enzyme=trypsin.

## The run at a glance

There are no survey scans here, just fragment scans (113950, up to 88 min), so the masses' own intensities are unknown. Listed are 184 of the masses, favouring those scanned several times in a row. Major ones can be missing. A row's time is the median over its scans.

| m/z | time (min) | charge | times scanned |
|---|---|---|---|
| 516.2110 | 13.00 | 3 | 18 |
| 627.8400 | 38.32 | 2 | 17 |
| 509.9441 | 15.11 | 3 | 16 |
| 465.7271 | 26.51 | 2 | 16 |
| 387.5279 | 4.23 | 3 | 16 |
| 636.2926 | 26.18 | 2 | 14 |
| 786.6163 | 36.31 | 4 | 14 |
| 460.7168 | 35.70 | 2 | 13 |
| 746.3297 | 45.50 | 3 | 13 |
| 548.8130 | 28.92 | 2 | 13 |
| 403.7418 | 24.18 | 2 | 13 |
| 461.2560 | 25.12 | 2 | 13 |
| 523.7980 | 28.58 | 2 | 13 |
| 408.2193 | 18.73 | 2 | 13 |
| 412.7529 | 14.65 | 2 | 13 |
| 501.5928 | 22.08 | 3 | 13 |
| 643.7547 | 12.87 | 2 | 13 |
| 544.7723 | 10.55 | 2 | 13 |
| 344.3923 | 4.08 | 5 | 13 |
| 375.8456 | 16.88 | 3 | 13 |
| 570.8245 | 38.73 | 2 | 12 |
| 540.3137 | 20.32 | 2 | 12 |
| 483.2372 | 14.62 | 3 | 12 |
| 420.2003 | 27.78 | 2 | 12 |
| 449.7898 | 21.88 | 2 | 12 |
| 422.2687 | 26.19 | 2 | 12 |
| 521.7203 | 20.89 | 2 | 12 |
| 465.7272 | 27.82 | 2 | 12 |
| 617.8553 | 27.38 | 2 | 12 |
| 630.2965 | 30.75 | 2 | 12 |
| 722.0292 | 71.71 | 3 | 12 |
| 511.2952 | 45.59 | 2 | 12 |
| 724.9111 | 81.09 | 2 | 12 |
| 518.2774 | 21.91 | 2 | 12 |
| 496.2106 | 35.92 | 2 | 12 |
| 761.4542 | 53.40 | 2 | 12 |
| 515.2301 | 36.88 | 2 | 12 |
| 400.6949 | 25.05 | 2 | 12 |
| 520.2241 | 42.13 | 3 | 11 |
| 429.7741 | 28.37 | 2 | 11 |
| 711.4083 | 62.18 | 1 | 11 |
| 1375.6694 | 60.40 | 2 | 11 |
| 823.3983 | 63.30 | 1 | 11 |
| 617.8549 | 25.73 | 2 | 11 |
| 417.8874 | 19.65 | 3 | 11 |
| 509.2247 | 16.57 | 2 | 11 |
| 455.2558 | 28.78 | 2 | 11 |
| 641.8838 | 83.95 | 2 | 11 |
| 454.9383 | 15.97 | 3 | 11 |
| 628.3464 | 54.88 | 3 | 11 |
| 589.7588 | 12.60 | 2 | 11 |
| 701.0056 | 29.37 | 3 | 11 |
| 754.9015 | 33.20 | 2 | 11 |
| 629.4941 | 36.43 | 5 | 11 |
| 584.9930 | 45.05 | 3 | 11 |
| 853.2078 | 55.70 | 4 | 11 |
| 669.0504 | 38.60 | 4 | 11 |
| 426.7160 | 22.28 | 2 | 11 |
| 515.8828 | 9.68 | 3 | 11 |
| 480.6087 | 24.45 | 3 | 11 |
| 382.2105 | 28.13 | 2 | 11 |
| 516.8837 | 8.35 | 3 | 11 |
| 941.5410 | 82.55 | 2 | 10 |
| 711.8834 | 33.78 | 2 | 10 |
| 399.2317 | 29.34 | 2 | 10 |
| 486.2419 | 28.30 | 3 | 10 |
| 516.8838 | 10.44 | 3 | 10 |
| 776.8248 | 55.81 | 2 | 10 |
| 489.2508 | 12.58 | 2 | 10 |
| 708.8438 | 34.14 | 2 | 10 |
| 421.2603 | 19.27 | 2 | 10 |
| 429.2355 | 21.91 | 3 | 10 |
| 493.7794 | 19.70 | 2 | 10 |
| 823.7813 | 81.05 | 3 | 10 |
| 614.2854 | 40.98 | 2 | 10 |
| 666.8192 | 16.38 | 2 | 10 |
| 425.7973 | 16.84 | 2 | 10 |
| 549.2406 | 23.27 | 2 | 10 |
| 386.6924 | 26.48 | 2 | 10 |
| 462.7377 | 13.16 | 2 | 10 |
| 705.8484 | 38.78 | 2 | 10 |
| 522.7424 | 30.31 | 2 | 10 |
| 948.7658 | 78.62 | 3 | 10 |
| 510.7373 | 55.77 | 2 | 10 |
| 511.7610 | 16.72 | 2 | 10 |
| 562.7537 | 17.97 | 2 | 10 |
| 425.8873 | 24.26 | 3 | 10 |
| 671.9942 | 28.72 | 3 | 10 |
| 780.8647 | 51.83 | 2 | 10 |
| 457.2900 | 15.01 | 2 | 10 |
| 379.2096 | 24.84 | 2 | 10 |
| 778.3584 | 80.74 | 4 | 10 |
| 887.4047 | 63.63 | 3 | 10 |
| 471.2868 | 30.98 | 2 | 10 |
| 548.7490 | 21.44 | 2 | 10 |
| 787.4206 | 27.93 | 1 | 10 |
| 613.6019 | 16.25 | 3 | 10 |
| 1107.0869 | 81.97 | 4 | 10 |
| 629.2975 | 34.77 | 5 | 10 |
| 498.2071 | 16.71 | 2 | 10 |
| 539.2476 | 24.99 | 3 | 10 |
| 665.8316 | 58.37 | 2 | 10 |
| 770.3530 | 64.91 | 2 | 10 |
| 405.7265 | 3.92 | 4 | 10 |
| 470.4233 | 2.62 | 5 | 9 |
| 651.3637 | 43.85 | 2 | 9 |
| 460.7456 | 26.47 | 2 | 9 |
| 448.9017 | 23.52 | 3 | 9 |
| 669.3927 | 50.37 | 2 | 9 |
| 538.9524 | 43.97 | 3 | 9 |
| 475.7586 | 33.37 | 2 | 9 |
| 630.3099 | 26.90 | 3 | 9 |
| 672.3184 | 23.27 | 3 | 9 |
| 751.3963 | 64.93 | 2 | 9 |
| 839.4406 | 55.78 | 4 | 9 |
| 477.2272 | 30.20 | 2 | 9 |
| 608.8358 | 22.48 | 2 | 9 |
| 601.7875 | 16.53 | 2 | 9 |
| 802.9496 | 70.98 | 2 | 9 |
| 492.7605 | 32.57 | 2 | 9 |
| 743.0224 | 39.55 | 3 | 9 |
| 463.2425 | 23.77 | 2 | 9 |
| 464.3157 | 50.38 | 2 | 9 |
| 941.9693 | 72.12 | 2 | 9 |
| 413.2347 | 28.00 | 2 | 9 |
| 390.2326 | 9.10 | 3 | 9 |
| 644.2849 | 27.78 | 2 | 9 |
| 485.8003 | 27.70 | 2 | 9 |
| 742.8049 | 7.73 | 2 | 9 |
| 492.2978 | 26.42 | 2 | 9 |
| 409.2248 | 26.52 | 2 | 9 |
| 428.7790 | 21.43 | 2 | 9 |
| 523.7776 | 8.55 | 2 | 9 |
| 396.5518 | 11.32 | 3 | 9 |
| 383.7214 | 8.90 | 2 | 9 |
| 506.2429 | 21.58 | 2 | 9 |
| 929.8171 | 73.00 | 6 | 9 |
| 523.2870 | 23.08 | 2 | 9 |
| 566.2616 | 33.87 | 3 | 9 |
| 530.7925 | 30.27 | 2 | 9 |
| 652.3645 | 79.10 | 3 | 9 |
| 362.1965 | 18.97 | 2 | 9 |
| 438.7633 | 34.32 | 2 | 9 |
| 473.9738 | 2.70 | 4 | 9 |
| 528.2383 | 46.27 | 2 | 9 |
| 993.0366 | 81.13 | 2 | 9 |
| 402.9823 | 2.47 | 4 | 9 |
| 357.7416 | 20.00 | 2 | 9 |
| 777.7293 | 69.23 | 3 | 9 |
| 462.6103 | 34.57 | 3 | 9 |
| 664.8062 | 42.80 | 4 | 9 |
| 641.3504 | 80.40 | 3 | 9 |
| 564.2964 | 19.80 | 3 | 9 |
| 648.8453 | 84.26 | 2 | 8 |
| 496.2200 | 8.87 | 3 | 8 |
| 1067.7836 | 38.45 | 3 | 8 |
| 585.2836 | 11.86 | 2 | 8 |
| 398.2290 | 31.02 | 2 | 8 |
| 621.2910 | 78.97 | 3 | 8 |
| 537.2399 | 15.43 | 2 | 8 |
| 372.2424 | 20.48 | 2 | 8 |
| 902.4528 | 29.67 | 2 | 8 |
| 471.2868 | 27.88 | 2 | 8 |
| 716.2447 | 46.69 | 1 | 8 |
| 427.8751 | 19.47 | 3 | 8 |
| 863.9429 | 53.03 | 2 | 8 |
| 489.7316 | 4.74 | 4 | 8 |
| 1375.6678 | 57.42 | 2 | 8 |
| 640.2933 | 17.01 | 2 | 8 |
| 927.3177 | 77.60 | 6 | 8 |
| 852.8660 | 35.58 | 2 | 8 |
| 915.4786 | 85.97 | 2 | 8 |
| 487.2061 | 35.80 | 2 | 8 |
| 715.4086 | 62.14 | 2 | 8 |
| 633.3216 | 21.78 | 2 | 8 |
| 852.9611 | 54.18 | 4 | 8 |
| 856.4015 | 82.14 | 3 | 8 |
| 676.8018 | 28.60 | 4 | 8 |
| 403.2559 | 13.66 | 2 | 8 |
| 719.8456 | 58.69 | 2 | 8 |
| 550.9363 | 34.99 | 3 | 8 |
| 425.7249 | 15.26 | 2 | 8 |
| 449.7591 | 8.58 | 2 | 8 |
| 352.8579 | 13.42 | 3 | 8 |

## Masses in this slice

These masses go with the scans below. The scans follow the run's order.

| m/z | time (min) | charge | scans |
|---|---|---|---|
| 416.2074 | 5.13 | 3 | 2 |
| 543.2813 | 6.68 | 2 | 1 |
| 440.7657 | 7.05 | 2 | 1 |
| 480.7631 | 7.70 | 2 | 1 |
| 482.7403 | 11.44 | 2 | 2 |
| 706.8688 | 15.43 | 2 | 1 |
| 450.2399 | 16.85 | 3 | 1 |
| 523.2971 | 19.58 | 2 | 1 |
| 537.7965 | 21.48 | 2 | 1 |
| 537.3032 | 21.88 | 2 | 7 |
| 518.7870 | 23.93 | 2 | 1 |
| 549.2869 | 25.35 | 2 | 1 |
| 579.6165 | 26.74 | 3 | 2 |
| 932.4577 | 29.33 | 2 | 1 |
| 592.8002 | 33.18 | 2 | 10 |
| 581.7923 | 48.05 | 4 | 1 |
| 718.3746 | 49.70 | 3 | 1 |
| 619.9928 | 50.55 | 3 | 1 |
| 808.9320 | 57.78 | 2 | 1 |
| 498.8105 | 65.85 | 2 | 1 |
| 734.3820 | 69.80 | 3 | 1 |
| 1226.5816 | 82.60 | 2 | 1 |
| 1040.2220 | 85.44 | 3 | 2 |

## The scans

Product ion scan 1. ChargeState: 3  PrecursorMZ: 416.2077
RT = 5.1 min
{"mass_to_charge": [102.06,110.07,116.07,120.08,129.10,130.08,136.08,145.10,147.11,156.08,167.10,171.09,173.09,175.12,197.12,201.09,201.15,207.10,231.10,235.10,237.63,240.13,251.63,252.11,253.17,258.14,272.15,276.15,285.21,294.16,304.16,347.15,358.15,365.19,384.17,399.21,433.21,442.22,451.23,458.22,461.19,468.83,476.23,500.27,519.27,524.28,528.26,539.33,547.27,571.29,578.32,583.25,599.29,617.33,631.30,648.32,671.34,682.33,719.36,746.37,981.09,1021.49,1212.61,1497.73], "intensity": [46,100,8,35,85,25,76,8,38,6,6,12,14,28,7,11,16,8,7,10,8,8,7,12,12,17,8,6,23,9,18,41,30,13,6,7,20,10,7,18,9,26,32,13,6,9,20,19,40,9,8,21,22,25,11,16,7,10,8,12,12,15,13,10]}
Explained peaks: immonium E at 102.06, immonium H at 110.07, immonium Y at 136.08, y1 at 147.11, y2 at 276.15, int GHV at 294.16, b3 at 358.15, int GHVA at 365.19, y4-H2O at 458.22, y4 at 476.23, b5 at 528.26, y5 at 547.27, b6 at 599.29, y6-NH3 at 631.30, y6 at 648.32, b7-H2O at 682.33, y7 at 719.36
ID: YGHVAATAEAEK (0.99)

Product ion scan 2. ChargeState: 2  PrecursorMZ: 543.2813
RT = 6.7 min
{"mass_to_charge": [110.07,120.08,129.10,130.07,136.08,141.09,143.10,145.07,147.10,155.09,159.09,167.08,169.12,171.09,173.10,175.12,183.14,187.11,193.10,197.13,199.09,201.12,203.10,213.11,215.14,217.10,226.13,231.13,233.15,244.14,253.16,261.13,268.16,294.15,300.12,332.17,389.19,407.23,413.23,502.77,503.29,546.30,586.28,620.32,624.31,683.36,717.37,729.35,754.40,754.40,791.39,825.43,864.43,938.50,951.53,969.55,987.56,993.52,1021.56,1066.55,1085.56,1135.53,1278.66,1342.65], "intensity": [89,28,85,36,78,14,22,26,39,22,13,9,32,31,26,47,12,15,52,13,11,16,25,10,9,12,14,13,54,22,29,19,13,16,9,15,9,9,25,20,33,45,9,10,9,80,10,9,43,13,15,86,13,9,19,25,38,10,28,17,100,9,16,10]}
Explained peaks: immonium H at 110.07, y1 at 175.12, b2-CH4SO at 197.13, b2 at 261.13, b3 at 332.17, y5 at 546.30, y6 at 683.36, y7 at 754.40, y8 at 825.43, precursor at 1085.56
ID: M[Oxidation]IAAHGNSLR (0.99)

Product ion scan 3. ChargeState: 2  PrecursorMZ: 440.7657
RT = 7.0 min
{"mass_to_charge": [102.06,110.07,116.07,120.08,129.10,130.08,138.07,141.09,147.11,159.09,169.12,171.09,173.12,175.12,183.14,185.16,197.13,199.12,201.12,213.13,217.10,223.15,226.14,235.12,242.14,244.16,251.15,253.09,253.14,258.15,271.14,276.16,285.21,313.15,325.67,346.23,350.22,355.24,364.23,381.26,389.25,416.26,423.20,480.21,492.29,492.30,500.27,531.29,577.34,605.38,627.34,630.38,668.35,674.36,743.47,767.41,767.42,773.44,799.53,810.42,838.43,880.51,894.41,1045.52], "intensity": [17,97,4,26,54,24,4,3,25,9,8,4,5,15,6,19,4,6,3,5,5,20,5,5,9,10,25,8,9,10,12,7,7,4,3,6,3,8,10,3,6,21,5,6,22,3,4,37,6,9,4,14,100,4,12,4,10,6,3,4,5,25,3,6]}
Explained peaks: immonium E at 102.06, immonium H at 110.07, y1 at 147.11, a2 at 223.15, b2 at 251.15, y2-H2O at 258.15, y2 at 276.16, b3-H2O at 346.23, int LIQ at 355.24, b3 at 364.23, y3 at 389.25, b4 at 492.29, y4-NH3 at 500.27, b5 at 605.38, y5 at 630.38, y6 at 743.47
ID: HLIQIEK (0.99)

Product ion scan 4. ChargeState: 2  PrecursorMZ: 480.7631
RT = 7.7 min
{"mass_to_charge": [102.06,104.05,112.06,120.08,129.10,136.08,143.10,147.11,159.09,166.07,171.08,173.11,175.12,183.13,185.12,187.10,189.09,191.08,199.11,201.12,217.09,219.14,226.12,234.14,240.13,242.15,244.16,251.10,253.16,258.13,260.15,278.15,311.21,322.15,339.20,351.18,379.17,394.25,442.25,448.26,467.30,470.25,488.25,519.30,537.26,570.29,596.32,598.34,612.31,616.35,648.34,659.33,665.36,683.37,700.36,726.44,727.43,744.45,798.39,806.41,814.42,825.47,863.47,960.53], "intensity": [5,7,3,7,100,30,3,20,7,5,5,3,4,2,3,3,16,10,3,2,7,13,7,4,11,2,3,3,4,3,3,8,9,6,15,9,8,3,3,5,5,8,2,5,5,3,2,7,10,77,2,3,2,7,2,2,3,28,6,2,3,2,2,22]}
Explained peaks: immonium E at 102.06, immonium M at 104.05, y1-H2O at 129.10, y1 at 147.11, a2 at 189.09, int AGL at 242.15, y5 2+ at 260.15, y2 at 278.15, int PAGL at 339.20, y4 at 448.26, y5 at 519.30, b6 at 570.29, y6 at 616.35, b7-H2O at 665.36, b7 at 683.37, y7-NH3 at 727.43, y7 at 744.45, b8 at 814.42
ID: SEKPAGLMK (0.99)

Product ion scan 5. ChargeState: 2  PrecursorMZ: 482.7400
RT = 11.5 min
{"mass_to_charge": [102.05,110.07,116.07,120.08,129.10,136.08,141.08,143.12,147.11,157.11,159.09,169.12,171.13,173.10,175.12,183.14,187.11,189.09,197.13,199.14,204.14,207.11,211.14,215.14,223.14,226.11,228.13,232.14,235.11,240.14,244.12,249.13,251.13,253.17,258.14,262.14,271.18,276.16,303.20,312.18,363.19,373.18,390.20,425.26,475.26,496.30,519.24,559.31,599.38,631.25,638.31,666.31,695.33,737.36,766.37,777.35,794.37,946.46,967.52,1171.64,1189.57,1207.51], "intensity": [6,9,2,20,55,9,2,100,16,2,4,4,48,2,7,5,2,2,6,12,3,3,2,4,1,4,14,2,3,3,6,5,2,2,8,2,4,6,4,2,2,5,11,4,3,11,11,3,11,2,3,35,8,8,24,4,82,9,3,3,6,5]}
Explained peaks: immonium F at 120.08, a2 at 143.12, y1 at 147.11, b3 at 228.13, y2-H2O at 258.14, y2 at 276.16, y3-NH3 at 373.18, y3 at 390.20, y4 at 519.24, y5 at 666.31, y6 at 737.36, y7-NH3 at 777.35, y7 at 794.37
ID: GLGAFENEK (0.99)

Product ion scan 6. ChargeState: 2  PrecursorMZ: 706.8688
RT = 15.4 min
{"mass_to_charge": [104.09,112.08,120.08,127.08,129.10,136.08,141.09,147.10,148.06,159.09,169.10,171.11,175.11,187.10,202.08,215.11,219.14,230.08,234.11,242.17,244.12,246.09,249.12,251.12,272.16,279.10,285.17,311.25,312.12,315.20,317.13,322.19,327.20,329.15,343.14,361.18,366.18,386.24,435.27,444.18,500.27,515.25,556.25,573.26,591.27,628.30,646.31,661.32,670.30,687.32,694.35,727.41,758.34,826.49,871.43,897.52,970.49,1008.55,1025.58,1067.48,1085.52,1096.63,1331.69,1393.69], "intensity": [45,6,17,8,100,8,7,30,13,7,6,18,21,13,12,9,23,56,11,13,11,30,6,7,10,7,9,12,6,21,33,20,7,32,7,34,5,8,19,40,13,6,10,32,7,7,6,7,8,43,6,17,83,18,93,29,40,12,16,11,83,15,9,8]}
Explained peaks: y1-H2O at 129.10, b2 at 246.09, y3 at 315.20, b3 at 317.13, y4 at 386.24, y5 at 500.27, y7 at 727.41, y8 at 826.49, y9 at 897.52, y10-NH3 at 1008.55, y10 at 1025.58, y11 at 1096.63
ID: MNAAQAVNINAPAK (0.99)

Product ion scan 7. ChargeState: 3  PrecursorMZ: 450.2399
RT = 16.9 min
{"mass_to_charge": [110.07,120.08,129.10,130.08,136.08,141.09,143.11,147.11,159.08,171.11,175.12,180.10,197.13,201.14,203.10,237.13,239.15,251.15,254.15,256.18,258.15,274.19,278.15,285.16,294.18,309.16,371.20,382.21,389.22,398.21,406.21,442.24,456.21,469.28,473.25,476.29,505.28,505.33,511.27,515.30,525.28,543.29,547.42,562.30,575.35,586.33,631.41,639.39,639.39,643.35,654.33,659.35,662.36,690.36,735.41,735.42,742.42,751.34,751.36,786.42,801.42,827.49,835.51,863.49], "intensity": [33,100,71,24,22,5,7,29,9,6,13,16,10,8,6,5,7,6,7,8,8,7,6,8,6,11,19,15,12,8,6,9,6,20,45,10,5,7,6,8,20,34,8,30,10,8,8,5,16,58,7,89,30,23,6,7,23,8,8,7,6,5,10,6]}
Explained peaks: b2-NH3 2+ at 120.08, y1-H2O at 129.10, y1 at 147.11, b2-NH3 at 239.15, int PGV at 254.15, b2 at 256.18, y2 at 278.15, b3 at 371.20, int PGVQ at 382.21, y3 at 406.21, b4 at 442.24, y4 at 505.28, a5 at 515.30, b5-H2O at 525.28, b5 at 543.29, y5 at 562.30, y6 at 659.35, a6 at 662.36, b6 at 690.36
ID: VRN[Deamidated]ATFPGVQMK (0.99)

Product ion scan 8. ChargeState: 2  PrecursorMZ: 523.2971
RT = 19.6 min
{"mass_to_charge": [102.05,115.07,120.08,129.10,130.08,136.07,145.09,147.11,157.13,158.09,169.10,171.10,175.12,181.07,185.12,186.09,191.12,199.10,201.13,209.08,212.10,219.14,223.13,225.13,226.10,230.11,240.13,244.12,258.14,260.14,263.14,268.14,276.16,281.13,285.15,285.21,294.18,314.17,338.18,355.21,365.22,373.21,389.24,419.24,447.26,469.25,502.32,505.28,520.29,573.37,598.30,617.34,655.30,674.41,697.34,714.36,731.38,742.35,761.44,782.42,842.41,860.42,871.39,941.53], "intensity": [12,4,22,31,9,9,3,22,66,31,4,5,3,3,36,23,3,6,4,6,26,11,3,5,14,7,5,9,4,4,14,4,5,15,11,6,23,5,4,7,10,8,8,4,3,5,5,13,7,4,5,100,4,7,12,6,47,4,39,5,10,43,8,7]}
Explained peaks: immonium E at 102.05, y1 at 147.11, a2 at 158.09, b2 at 186.09, y2-H2O at 258.14, y2 at 276.16, b3 at 285.15, y3 at 389.24, y4 at 502.32, y5 at 573.37, y6 at 674.41, y7 at 761.44
ID: NAVSTALLEK (0.99)

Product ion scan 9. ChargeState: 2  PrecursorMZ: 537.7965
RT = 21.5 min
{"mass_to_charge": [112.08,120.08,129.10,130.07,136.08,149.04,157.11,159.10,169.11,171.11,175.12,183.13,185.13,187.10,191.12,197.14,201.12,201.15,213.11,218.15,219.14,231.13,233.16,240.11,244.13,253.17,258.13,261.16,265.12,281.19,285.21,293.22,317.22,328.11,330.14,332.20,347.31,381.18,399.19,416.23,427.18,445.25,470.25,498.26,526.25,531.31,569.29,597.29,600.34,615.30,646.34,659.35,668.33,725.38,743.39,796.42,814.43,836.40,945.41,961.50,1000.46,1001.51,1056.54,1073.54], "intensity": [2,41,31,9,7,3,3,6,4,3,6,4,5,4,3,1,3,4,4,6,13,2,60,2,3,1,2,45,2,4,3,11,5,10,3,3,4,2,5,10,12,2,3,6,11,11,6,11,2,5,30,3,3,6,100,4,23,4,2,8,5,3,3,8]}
Explained peaks: immonium F at 120.08, int VA at 171.11, y2-NH3 at 201.12, y2 at 218.15, a2 at 233.16, b2 at 261.16, y3 at 317.22, int PN[Deamidated]D at 328.11, b3 at 332.20, int PN[Deamidated]DV at 427.18, int PN[Deamidated]DVV at 526.25, y5 at 531.31, int PN[Deamidated]DVVA at 597.29, y6 at 646.34, y7-H2O at 725.38, y7 at 743.39, y8-H2O at 796.42, y8 at 814.43, y9 at 961.50
ID: IFAPN[Deamidated]DVVAK (0.99)

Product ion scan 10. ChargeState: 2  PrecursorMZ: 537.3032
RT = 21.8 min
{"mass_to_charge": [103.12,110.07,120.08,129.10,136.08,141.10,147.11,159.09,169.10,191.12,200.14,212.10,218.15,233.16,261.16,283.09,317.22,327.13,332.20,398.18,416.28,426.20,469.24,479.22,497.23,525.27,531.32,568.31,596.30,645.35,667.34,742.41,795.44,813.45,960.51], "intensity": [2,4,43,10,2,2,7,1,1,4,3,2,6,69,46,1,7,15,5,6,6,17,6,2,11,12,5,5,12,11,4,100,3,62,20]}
Compared with scan 9, the neutral mass is about 0.99 Da lighter. Shared peaks include that scan's b2, b3, y2, y3 and y5. Moved by the same mass: that scan's y6 to 645.35, y7 to 742.41, y8 to 813.45, y9 to 960.51.
Explained peaks: immonium F at 120.08, y1-H2O at 129.10, int AP-CO at 141.10, y1 at 147.11, int AP at 169.10, y2-H2O at 200.14, int PN at 212.10, y2 at 218.15, a2 at 233.16, b2 at 261.16, y3 at 317.22, int PND at 327.13, b3 at 332.20, int PNDV at 426.20, int PNDVV at 525.27, y5 at 531.32, int PNDVVA at 596.30, y6 at 645.35, y7 at 742.41, y8-H2O at 795.44, y8 at 813.45, y9 at 960.51
ID: IFAPNDVVAK (0.99)

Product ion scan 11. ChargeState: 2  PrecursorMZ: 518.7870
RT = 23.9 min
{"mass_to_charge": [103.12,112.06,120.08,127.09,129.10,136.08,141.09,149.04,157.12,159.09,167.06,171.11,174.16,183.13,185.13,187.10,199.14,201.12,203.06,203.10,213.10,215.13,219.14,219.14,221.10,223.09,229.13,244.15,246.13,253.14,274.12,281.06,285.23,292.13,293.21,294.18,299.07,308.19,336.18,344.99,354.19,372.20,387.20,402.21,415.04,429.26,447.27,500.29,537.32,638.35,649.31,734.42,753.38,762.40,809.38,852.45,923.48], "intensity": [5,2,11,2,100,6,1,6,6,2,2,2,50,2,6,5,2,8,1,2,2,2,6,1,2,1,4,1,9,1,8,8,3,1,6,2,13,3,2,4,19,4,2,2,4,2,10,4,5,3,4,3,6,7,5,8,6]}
Explained peaks: immonium F at 120.08, y1-H2O at 129.10, b2 at 185.13, y2 at 294.18, y6 at 638.35, y7 at 753.38, y8 at 852.45, y9 at 923.48
ID: IAVDSTGVFK (0.85)

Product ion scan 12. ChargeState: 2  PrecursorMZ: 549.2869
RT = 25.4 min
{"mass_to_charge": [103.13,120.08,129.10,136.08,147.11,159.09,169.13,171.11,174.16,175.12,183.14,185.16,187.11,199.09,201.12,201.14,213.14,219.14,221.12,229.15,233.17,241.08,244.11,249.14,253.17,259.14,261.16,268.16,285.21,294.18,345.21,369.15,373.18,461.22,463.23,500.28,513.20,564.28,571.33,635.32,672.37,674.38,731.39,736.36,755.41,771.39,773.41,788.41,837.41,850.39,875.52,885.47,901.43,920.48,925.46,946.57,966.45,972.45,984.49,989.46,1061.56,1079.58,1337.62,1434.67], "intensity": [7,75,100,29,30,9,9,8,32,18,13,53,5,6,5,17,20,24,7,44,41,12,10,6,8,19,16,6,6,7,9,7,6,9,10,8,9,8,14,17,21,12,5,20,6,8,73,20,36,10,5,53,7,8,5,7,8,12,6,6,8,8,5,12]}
Explained peaks: immonium F at 120.08, y1 at 175.12, a2 at 233.17, b2 at 261.16, y4-CH4SO at 500.28, y4 at 564.28, y5 at 635.32, y6-CH4SO at 672.37, y6 at 736.36, y7-CH4SO at 773.41, y7 at 837.41, y8-CH4SO at 920.48
ID: LFTTAELM[Oxidation]R (0.99)

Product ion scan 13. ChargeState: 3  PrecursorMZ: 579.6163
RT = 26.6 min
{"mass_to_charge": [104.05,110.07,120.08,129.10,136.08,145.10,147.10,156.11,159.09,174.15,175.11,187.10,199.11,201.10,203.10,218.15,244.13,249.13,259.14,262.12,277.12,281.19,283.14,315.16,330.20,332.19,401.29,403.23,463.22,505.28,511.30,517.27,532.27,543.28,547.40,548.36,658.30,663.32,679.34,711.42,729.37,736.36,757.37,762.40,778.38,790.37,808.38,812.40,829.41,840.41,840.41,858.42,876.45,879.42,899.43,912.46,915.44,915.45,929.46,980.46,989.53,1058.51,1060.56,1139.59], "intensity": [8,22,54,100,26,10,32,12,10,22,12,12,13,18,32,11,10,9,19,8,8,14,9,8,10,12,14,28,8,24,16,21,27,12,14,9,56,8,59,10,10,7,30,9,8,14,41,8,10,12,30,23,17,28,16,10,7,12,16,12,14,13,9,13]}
Explained peaks: immonium F at 120.08, y1-H2O at 129.10, y2 at 218.15, y3 at 332.19, y4 at 403.23, y5 at 532.27, b5 at 543.28, b6 at 658.30, y6 at 679.34, a7 at 729.37, b7 at 757.37, y7-H2O at 790.37, y7 at 808.38, b8-H2O at 840.41, b8 at 858.42, y8 at 879.42, b9 at 929.46, y9 at 980.46, b10 at 1058.51
ID: KLS[Formyl]GEDVTAEFEANAK (0.75); [Formyl]-KLSGEDVTAEFEANAK (0.10)

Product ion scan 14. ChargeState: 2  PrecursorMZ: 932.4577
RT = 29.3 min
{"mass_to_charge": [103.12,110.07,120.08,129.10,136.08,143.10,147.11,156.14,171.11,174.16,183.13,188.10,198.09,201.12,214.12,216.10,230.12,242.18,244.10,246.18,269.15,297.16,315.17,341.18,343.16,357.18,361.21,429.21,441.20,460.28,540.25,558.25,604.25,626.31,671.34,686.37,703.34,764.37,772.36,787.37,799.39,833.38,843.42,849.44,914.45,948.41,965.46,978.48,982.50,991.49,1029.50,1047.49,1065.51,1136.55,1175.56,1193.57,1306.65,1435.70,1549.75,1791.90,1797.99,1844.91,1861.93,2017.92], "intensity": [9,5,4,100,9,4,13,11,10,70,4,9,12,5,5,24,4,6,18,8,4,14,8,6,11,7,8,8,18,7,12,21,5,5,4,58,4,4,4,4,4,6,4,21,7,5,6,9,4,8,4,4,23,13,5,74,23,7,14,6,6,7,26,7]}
Explained peaks: y1-H2O at 129.10, immonium Y at 136.08, a2 at 188.10, b2-H2O at 198.09, int TV at 201.12, int VN at 214.12, b2 at 216.10, y2 at 246.18, b3-H2O at 297.16, b3 at 315.17, int VNE at 343.16, int NEI at 357.18, y3 at 361.21, b4 at 429.21, y4 at 460.28, b5-H2O at 540.25, b5 at 558.25, b6 at 671.34, y6 at 686.37, b8 at 799.39, y7 at 849.44, y8 at 978.48, y9-H2O at 1047.49, y9 at 1065.51, y10 at 1136.55, y11-H2O at 1175.56, y11 at 1193.57, y12 at 1306.65, y13 at 1435.70, y14 at 1549.75
ID: NTVNEIGASEYPEVDVK (0.90)

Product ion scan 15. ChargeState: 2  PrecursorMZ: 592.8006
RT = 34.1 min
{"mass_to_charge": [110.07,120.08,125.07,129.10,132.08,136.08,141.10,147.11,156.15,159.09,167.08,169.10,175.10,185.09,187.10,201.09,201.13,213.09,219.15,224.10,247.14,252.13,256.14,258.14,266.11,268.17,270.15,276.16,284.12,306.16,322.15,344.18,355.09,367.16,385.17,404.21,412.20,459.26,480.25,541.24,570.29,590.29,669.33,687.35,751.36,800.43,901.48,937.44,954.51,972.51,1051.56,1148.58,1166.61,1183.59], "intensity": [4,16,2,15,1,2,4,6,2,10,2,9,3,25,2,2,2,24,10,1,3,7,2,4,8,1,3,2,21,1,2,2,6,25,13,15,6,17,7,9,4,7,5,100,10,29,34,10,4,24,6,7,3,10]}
Explained peaks: y1-H2O at 129.10, int PA-CO at 141.10, y1 at 147.11, immonium W at 159.09, int PA at 169.10, a2 at 185.09, int AE at 201.09, b2 at 213.09, int PAT-H2O at 252.13, b3-H2O at 266.11, int PAT at 270.15, y2 at 276.16, b3 at 284.12, b4-H2O at 367.16, b4 at 385.17, y4 at 404.21, int PWGA at 412.20, int PWGAE at 541.24, y5 at 590.29, y6-H2O at 669.33, y6 at 687.35, y7 at 800.43, y8 at 901.48, y9-H2O at 954.51, y9 at 972.51, y10-H2O at 1051.56
ID: DPATLPWGAEK (0.99)

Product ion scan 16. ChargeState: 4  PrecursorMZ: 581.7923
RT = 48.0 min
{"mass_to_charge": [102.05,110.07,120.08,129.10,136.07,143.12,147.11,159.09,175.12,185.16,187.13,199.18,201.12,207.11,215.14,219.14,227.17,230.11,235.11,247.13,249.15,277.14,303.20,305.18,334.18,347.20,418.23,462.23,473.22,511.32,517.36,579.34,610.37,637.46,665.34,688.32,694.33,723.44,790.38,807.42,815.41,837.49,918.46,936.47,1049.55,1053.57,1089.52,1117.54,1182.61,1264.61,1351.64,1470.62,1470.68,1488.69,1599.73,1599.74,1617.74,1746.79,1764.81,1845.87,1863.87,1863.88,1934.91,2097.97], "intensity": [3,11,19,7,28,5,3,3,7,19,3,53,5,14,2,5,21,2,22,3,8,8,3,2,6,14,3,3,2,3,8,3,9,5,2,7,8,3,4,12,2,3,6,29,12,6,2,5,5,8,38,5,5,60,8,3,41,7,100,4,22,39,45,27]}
Explained peaks: immonium E at 102.05, immonium H at 110.07, immonium F at 120.08, immonium Y at 136.07, immonium W at 159.09, y1 at 175.12, a2 at 199.18, int YA-CO at 207.11, b2 at 227.17, int YA at 235.11, int YAV at 334.18, y3 at 347.20, y4 at 462.23, y6 at 688.32, y9 at 1117.54, y10 at 1264.61, y11 at 1351.64, y12-H2O at 1470.68, y12 at 1488.69, y13-H2O at 1599.73, y13 at 1617.74, y14-H2O at 1746.79, y14 at 1764.81, y15 at 1863.88, y16 at 1934.91, y17 at 2097.97
ID: IIYAVFEHSFWSRPEDTAR (0.99)

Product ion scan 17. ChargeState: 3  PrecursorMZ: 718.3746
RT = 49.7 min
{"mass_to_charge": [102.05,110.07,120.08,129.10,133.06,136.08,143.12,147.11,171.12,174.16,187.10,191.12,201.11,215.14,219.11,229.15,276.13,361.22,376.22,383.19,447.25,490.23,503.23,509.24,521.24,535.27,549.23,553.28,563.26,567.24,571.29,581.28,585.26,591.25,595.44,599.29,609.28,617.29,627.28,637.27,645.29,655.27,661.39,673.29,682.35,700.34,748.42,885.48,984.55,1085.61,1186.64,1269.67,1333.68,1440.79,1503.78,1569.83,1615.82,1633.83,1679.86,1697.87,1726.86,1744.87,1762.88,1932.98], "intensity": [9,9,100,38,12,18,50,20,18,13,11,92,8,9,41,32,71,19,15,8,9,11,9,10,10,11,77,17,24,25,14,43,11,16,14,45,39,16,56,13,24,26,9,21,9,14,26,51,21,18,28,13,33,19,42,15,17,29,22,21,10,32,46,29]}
Explained peaks: none made
ID: no peptide assigned

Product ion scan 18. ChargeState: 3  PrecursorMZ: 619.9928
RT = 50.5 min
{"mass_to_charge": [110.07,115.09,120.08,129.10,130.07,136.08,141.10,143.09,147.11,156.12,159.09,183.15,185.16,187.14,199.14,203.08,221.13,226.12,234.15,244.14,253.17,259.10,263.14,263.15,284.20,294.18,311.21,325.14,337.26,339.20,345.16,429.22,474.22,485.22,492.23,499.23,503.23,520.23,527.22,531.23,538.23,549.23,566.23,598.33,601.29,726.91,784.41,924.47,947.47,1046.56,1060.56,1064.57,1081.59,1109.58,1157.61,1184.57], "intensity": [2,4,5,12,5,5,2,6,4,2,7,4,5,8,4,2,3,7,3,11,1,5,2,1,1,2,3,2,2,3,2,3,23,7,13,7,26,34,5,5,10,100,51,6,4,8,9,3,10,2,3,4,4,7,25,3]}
Explained peaks: immonium H at 110.07, a2 at 115.09, immonium Y at 136.08, y1 at 147.11, immonium W at 159.09, b3-H2O at 226.12, y2 at 234.15, b4-H2O at 339.20, y6 at 598.33, y7 at 784.41, y8 at 947.47, y9 at 1060.56, y10 at 1157.61
ID: AATIWGTPLYWGHAVSK (0.90)

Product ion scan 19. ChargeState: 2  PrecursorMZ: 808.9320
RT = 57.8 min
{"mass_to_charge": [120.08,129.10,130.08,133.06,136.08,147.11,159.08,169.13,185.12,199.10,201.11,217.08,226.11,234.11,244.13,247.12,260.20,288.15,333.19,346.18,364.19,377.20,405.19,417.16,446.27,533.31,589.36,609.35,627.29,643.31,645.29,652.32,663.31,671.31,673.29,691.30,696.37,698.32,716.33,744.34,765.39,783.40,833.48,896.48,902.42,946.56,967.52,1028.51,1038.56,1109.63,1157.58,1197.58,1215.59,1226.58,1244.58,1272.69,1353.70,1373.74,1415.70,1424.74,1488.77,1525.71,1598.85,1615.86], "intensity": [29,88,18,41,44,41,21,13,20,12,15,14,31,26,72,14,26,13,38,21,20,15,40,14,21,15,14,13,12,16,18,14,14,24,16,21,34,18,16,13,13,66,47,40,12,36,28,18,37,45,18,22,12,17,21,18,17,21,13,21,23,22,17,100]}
Explained peaks: y1-H2O at 129.10, y1-NH3 at 130.08, immonium Y at 136.08, y1 at 147.11, b2 at 244.13, y2 at 260.20, y5 at 589.36, b5 at 671.31, y7 at 833.48, y8 at 946.56, b8 at 1028.51, y9 at 1109.63, b9 at 1157.58, b10-H2O at 1226.58, b10 at 1244.58, y10 at 1272.69, y11 at 1373.74, y12 at 1488.77
ID: KDTYYILMESLIK (0.99)

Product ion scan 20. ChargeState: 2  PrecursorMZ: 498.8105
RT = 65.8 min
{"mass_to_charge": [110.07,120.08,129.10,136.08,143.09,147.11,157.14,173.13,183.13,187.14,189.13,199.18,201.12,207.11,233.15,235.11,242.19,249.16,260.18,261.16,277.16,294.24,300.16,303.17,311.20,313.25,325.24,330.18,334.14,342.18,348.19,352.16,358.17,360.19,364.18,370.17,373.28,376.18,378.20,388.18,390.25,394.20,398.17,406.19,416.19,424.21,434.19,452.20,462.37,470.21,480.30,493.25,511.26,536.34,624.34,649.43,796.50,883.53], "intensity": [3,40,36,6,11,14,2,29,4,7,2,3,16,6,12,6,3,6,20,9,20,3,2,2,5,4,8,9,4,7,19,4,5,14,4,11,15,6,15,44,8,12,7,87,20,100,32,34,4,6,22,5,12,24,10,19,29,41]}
Explained peaks: immonium F at 120.08, y1-H2O at 129.10, immonium Y at 136.08, y1 at 147.11, a2 at 173.13, b2 at 201.12, y2-H2O at 242.19, b3-H2O at 330.18, b3 at 348.19, y3 at 373.28, int SFLY at 511.26, y4 at 536.34, b5 at 624.34, y5 at 649.43, y6 at 796.50, y7 at 883.53
ID: LSFLYLLK (0.99)

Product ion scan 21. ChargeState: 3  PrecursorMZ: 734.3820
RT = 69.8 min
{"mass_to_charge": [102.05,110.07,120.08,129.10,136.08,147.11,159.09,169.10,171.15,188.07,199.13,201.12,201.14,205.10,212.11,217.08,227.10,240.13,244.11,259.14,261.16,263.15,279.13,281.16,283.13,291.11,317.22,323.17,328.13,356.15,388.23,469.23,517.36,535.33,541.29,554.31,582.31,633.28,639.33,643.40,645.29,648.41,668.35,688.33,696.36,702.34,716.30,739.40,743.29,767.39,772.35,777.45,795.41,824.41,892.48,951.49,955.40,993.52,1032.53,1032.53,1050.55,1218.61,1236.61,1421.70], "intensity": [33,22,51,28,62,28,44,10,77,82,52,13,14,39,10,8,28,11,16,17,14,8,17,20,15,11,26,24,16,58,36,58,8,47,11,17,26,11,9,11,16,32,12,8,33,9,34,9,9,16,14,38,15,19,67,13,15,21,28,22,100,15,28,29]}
Explained peaks: immonium E at 102.05, immonium F at 120.08, y1 at 147.11, a2 at 171.15, y3 at 317.22, int PEE at 356.15, int PEEL at 469.23, y5 at 535.33, int PEELL at 582.31, y6 at 648.41, y15-H2O 2+ at 702.34, y7 at 777.45, y8 at 892.48, y9 at 993.52, y10-H2O at 1032.53, y10 at 1050.55, y12-H2O at 1218.61, y12 at 1236.61, y15 at 1421.70
ID: VVPEELLGGAGEGTDELFAGLK (0.90)

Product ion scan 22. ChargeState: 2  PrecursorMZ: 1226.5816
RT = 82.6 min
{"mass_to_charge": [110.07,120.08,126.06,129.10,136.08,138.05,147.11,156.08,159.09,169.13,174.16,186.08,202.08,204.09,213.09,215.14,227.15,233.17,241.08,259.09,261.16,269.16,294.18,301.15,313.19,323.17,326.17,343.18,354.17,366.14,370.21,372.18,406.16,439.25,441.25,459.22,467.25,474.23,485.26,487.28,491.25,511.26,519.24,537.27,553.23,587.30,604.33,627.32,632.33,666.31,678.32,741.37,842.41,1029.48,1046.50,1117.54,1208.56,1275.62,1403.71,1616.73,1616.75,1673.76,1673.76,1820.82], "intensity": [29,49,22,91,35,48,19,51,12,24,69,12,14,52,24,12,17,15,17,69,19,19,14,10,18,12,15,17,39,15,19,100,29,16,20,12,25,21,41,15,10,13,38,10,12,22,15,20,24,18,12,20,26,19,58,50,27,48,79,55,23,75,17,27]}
Explained peaks: immonium H at 110.07, immonium F at 120.08, y1 at 156.08, immonium W at 159.09, int PD at 213.09, int TL at 215.14, b2-H2O at 241.08, b2 at 259.09, y2 at 269.16, b3-H2O at 354.17, y3 at 370.21, b3 at 372.18, y4 at 441.25, b4-H2O at 467.25, b4 at 485.26, a5 at 604.33, y5 at 627.32, b5 at 632.33, y6 at 741.37, y7 at 842.41, y9-NH3 at 1029.48, y9 at 1046.50, y10 at 1117.54, y12 at 1275.62, y15 at 1616.73, y16 at 1673.76, y17 at 1820.82
ID: EEILFFGPDEGTAGFTNWATLH (0.99)

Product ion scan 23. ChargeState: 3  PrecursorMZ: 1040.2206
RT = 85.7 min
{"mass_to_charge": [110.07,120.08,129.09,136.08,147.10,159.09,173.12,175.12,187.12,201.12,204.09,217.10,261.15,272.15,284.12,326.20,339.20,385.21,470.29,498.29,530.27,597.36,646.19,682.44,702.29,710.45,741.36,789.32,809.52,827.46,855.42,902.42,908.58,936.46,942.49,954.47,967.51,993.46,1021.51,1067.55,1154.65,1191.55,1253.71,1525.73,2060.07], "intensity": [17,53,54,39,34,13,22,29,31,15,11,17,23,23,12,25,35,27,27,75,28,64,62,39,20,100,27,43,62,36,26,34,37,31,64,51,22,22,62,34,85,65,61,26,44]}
Explained peaks: immonium H at 110.07, y1 at 175.12, int PLQ at 339.20, y5 at 530.27, b6 at 741.36, y8 at 827.46, b7 at 855.42, b8-H2O at 936.46, y9 at 942.49, b8 at 954.47, b9 at 1067.55, y11 at 1154.65, y12 at 1253.71, b13 at 1525.73
ID: HTM[Oxidation]EIINVLTDQNPLQVIVDAIINSGPR via the M+2 peak (0.85)

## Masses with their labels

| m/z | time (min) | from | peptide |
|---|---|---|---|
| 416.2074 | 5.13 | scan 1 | YGHVAATAEAEK |
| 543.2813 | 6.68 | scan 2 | M[Oxidation]IAAHGNSLR |
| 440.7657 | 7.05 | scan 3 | HLIQIEK |
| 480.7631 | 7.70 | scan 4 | SEKPAGLMK |
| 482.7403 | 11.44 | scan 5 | GLGAFENEK |
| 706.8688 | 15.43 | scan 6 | MNAAQAVNINAPAK |
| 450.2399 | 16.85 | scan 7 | VRN[Deamidated]ATFPGVQMK |
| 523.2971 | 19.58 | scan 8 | NAVSTALLEK |
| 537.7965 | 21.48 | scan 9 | IFAPN[Deamidated]DVVAK |
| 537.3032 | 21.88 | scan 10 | IFAPNDVVAK |
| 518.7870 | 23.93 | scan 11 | IAVDSTGVFK |
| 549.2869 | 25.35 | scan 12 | LFTTAELM[Oxidation]R |
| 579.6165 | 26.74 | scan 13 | KLS[Formyl]GEDVTAEFEANAK (site uncertain) |
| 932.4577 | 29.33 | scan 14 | NTVNEIGASEYPEVDVK |
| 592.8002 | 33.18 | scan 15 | DPATLPWGAEK |
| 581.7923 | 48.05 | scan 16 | IIYAVFEHSFWSRPEDTAR |
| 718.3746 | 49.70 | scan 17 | unlabelled |
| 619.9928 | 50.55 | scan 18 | AATIWGTPLYWGHAVSK |
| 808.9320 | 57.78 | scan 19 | KDTYYILMESLIK |
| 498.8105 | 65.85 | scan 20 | LSFLYLLK |
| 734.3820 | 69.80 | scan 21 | VVPEELLGGAGEGTDELFAGLK |
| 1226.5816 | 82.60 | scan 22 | EEILFFGPDEGTAGFTNWATLH |
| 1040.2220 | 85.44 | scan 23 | HTM[Oxidation]EIINVLTDQNPLQVIVDAIINSGPR via the M+2 peak |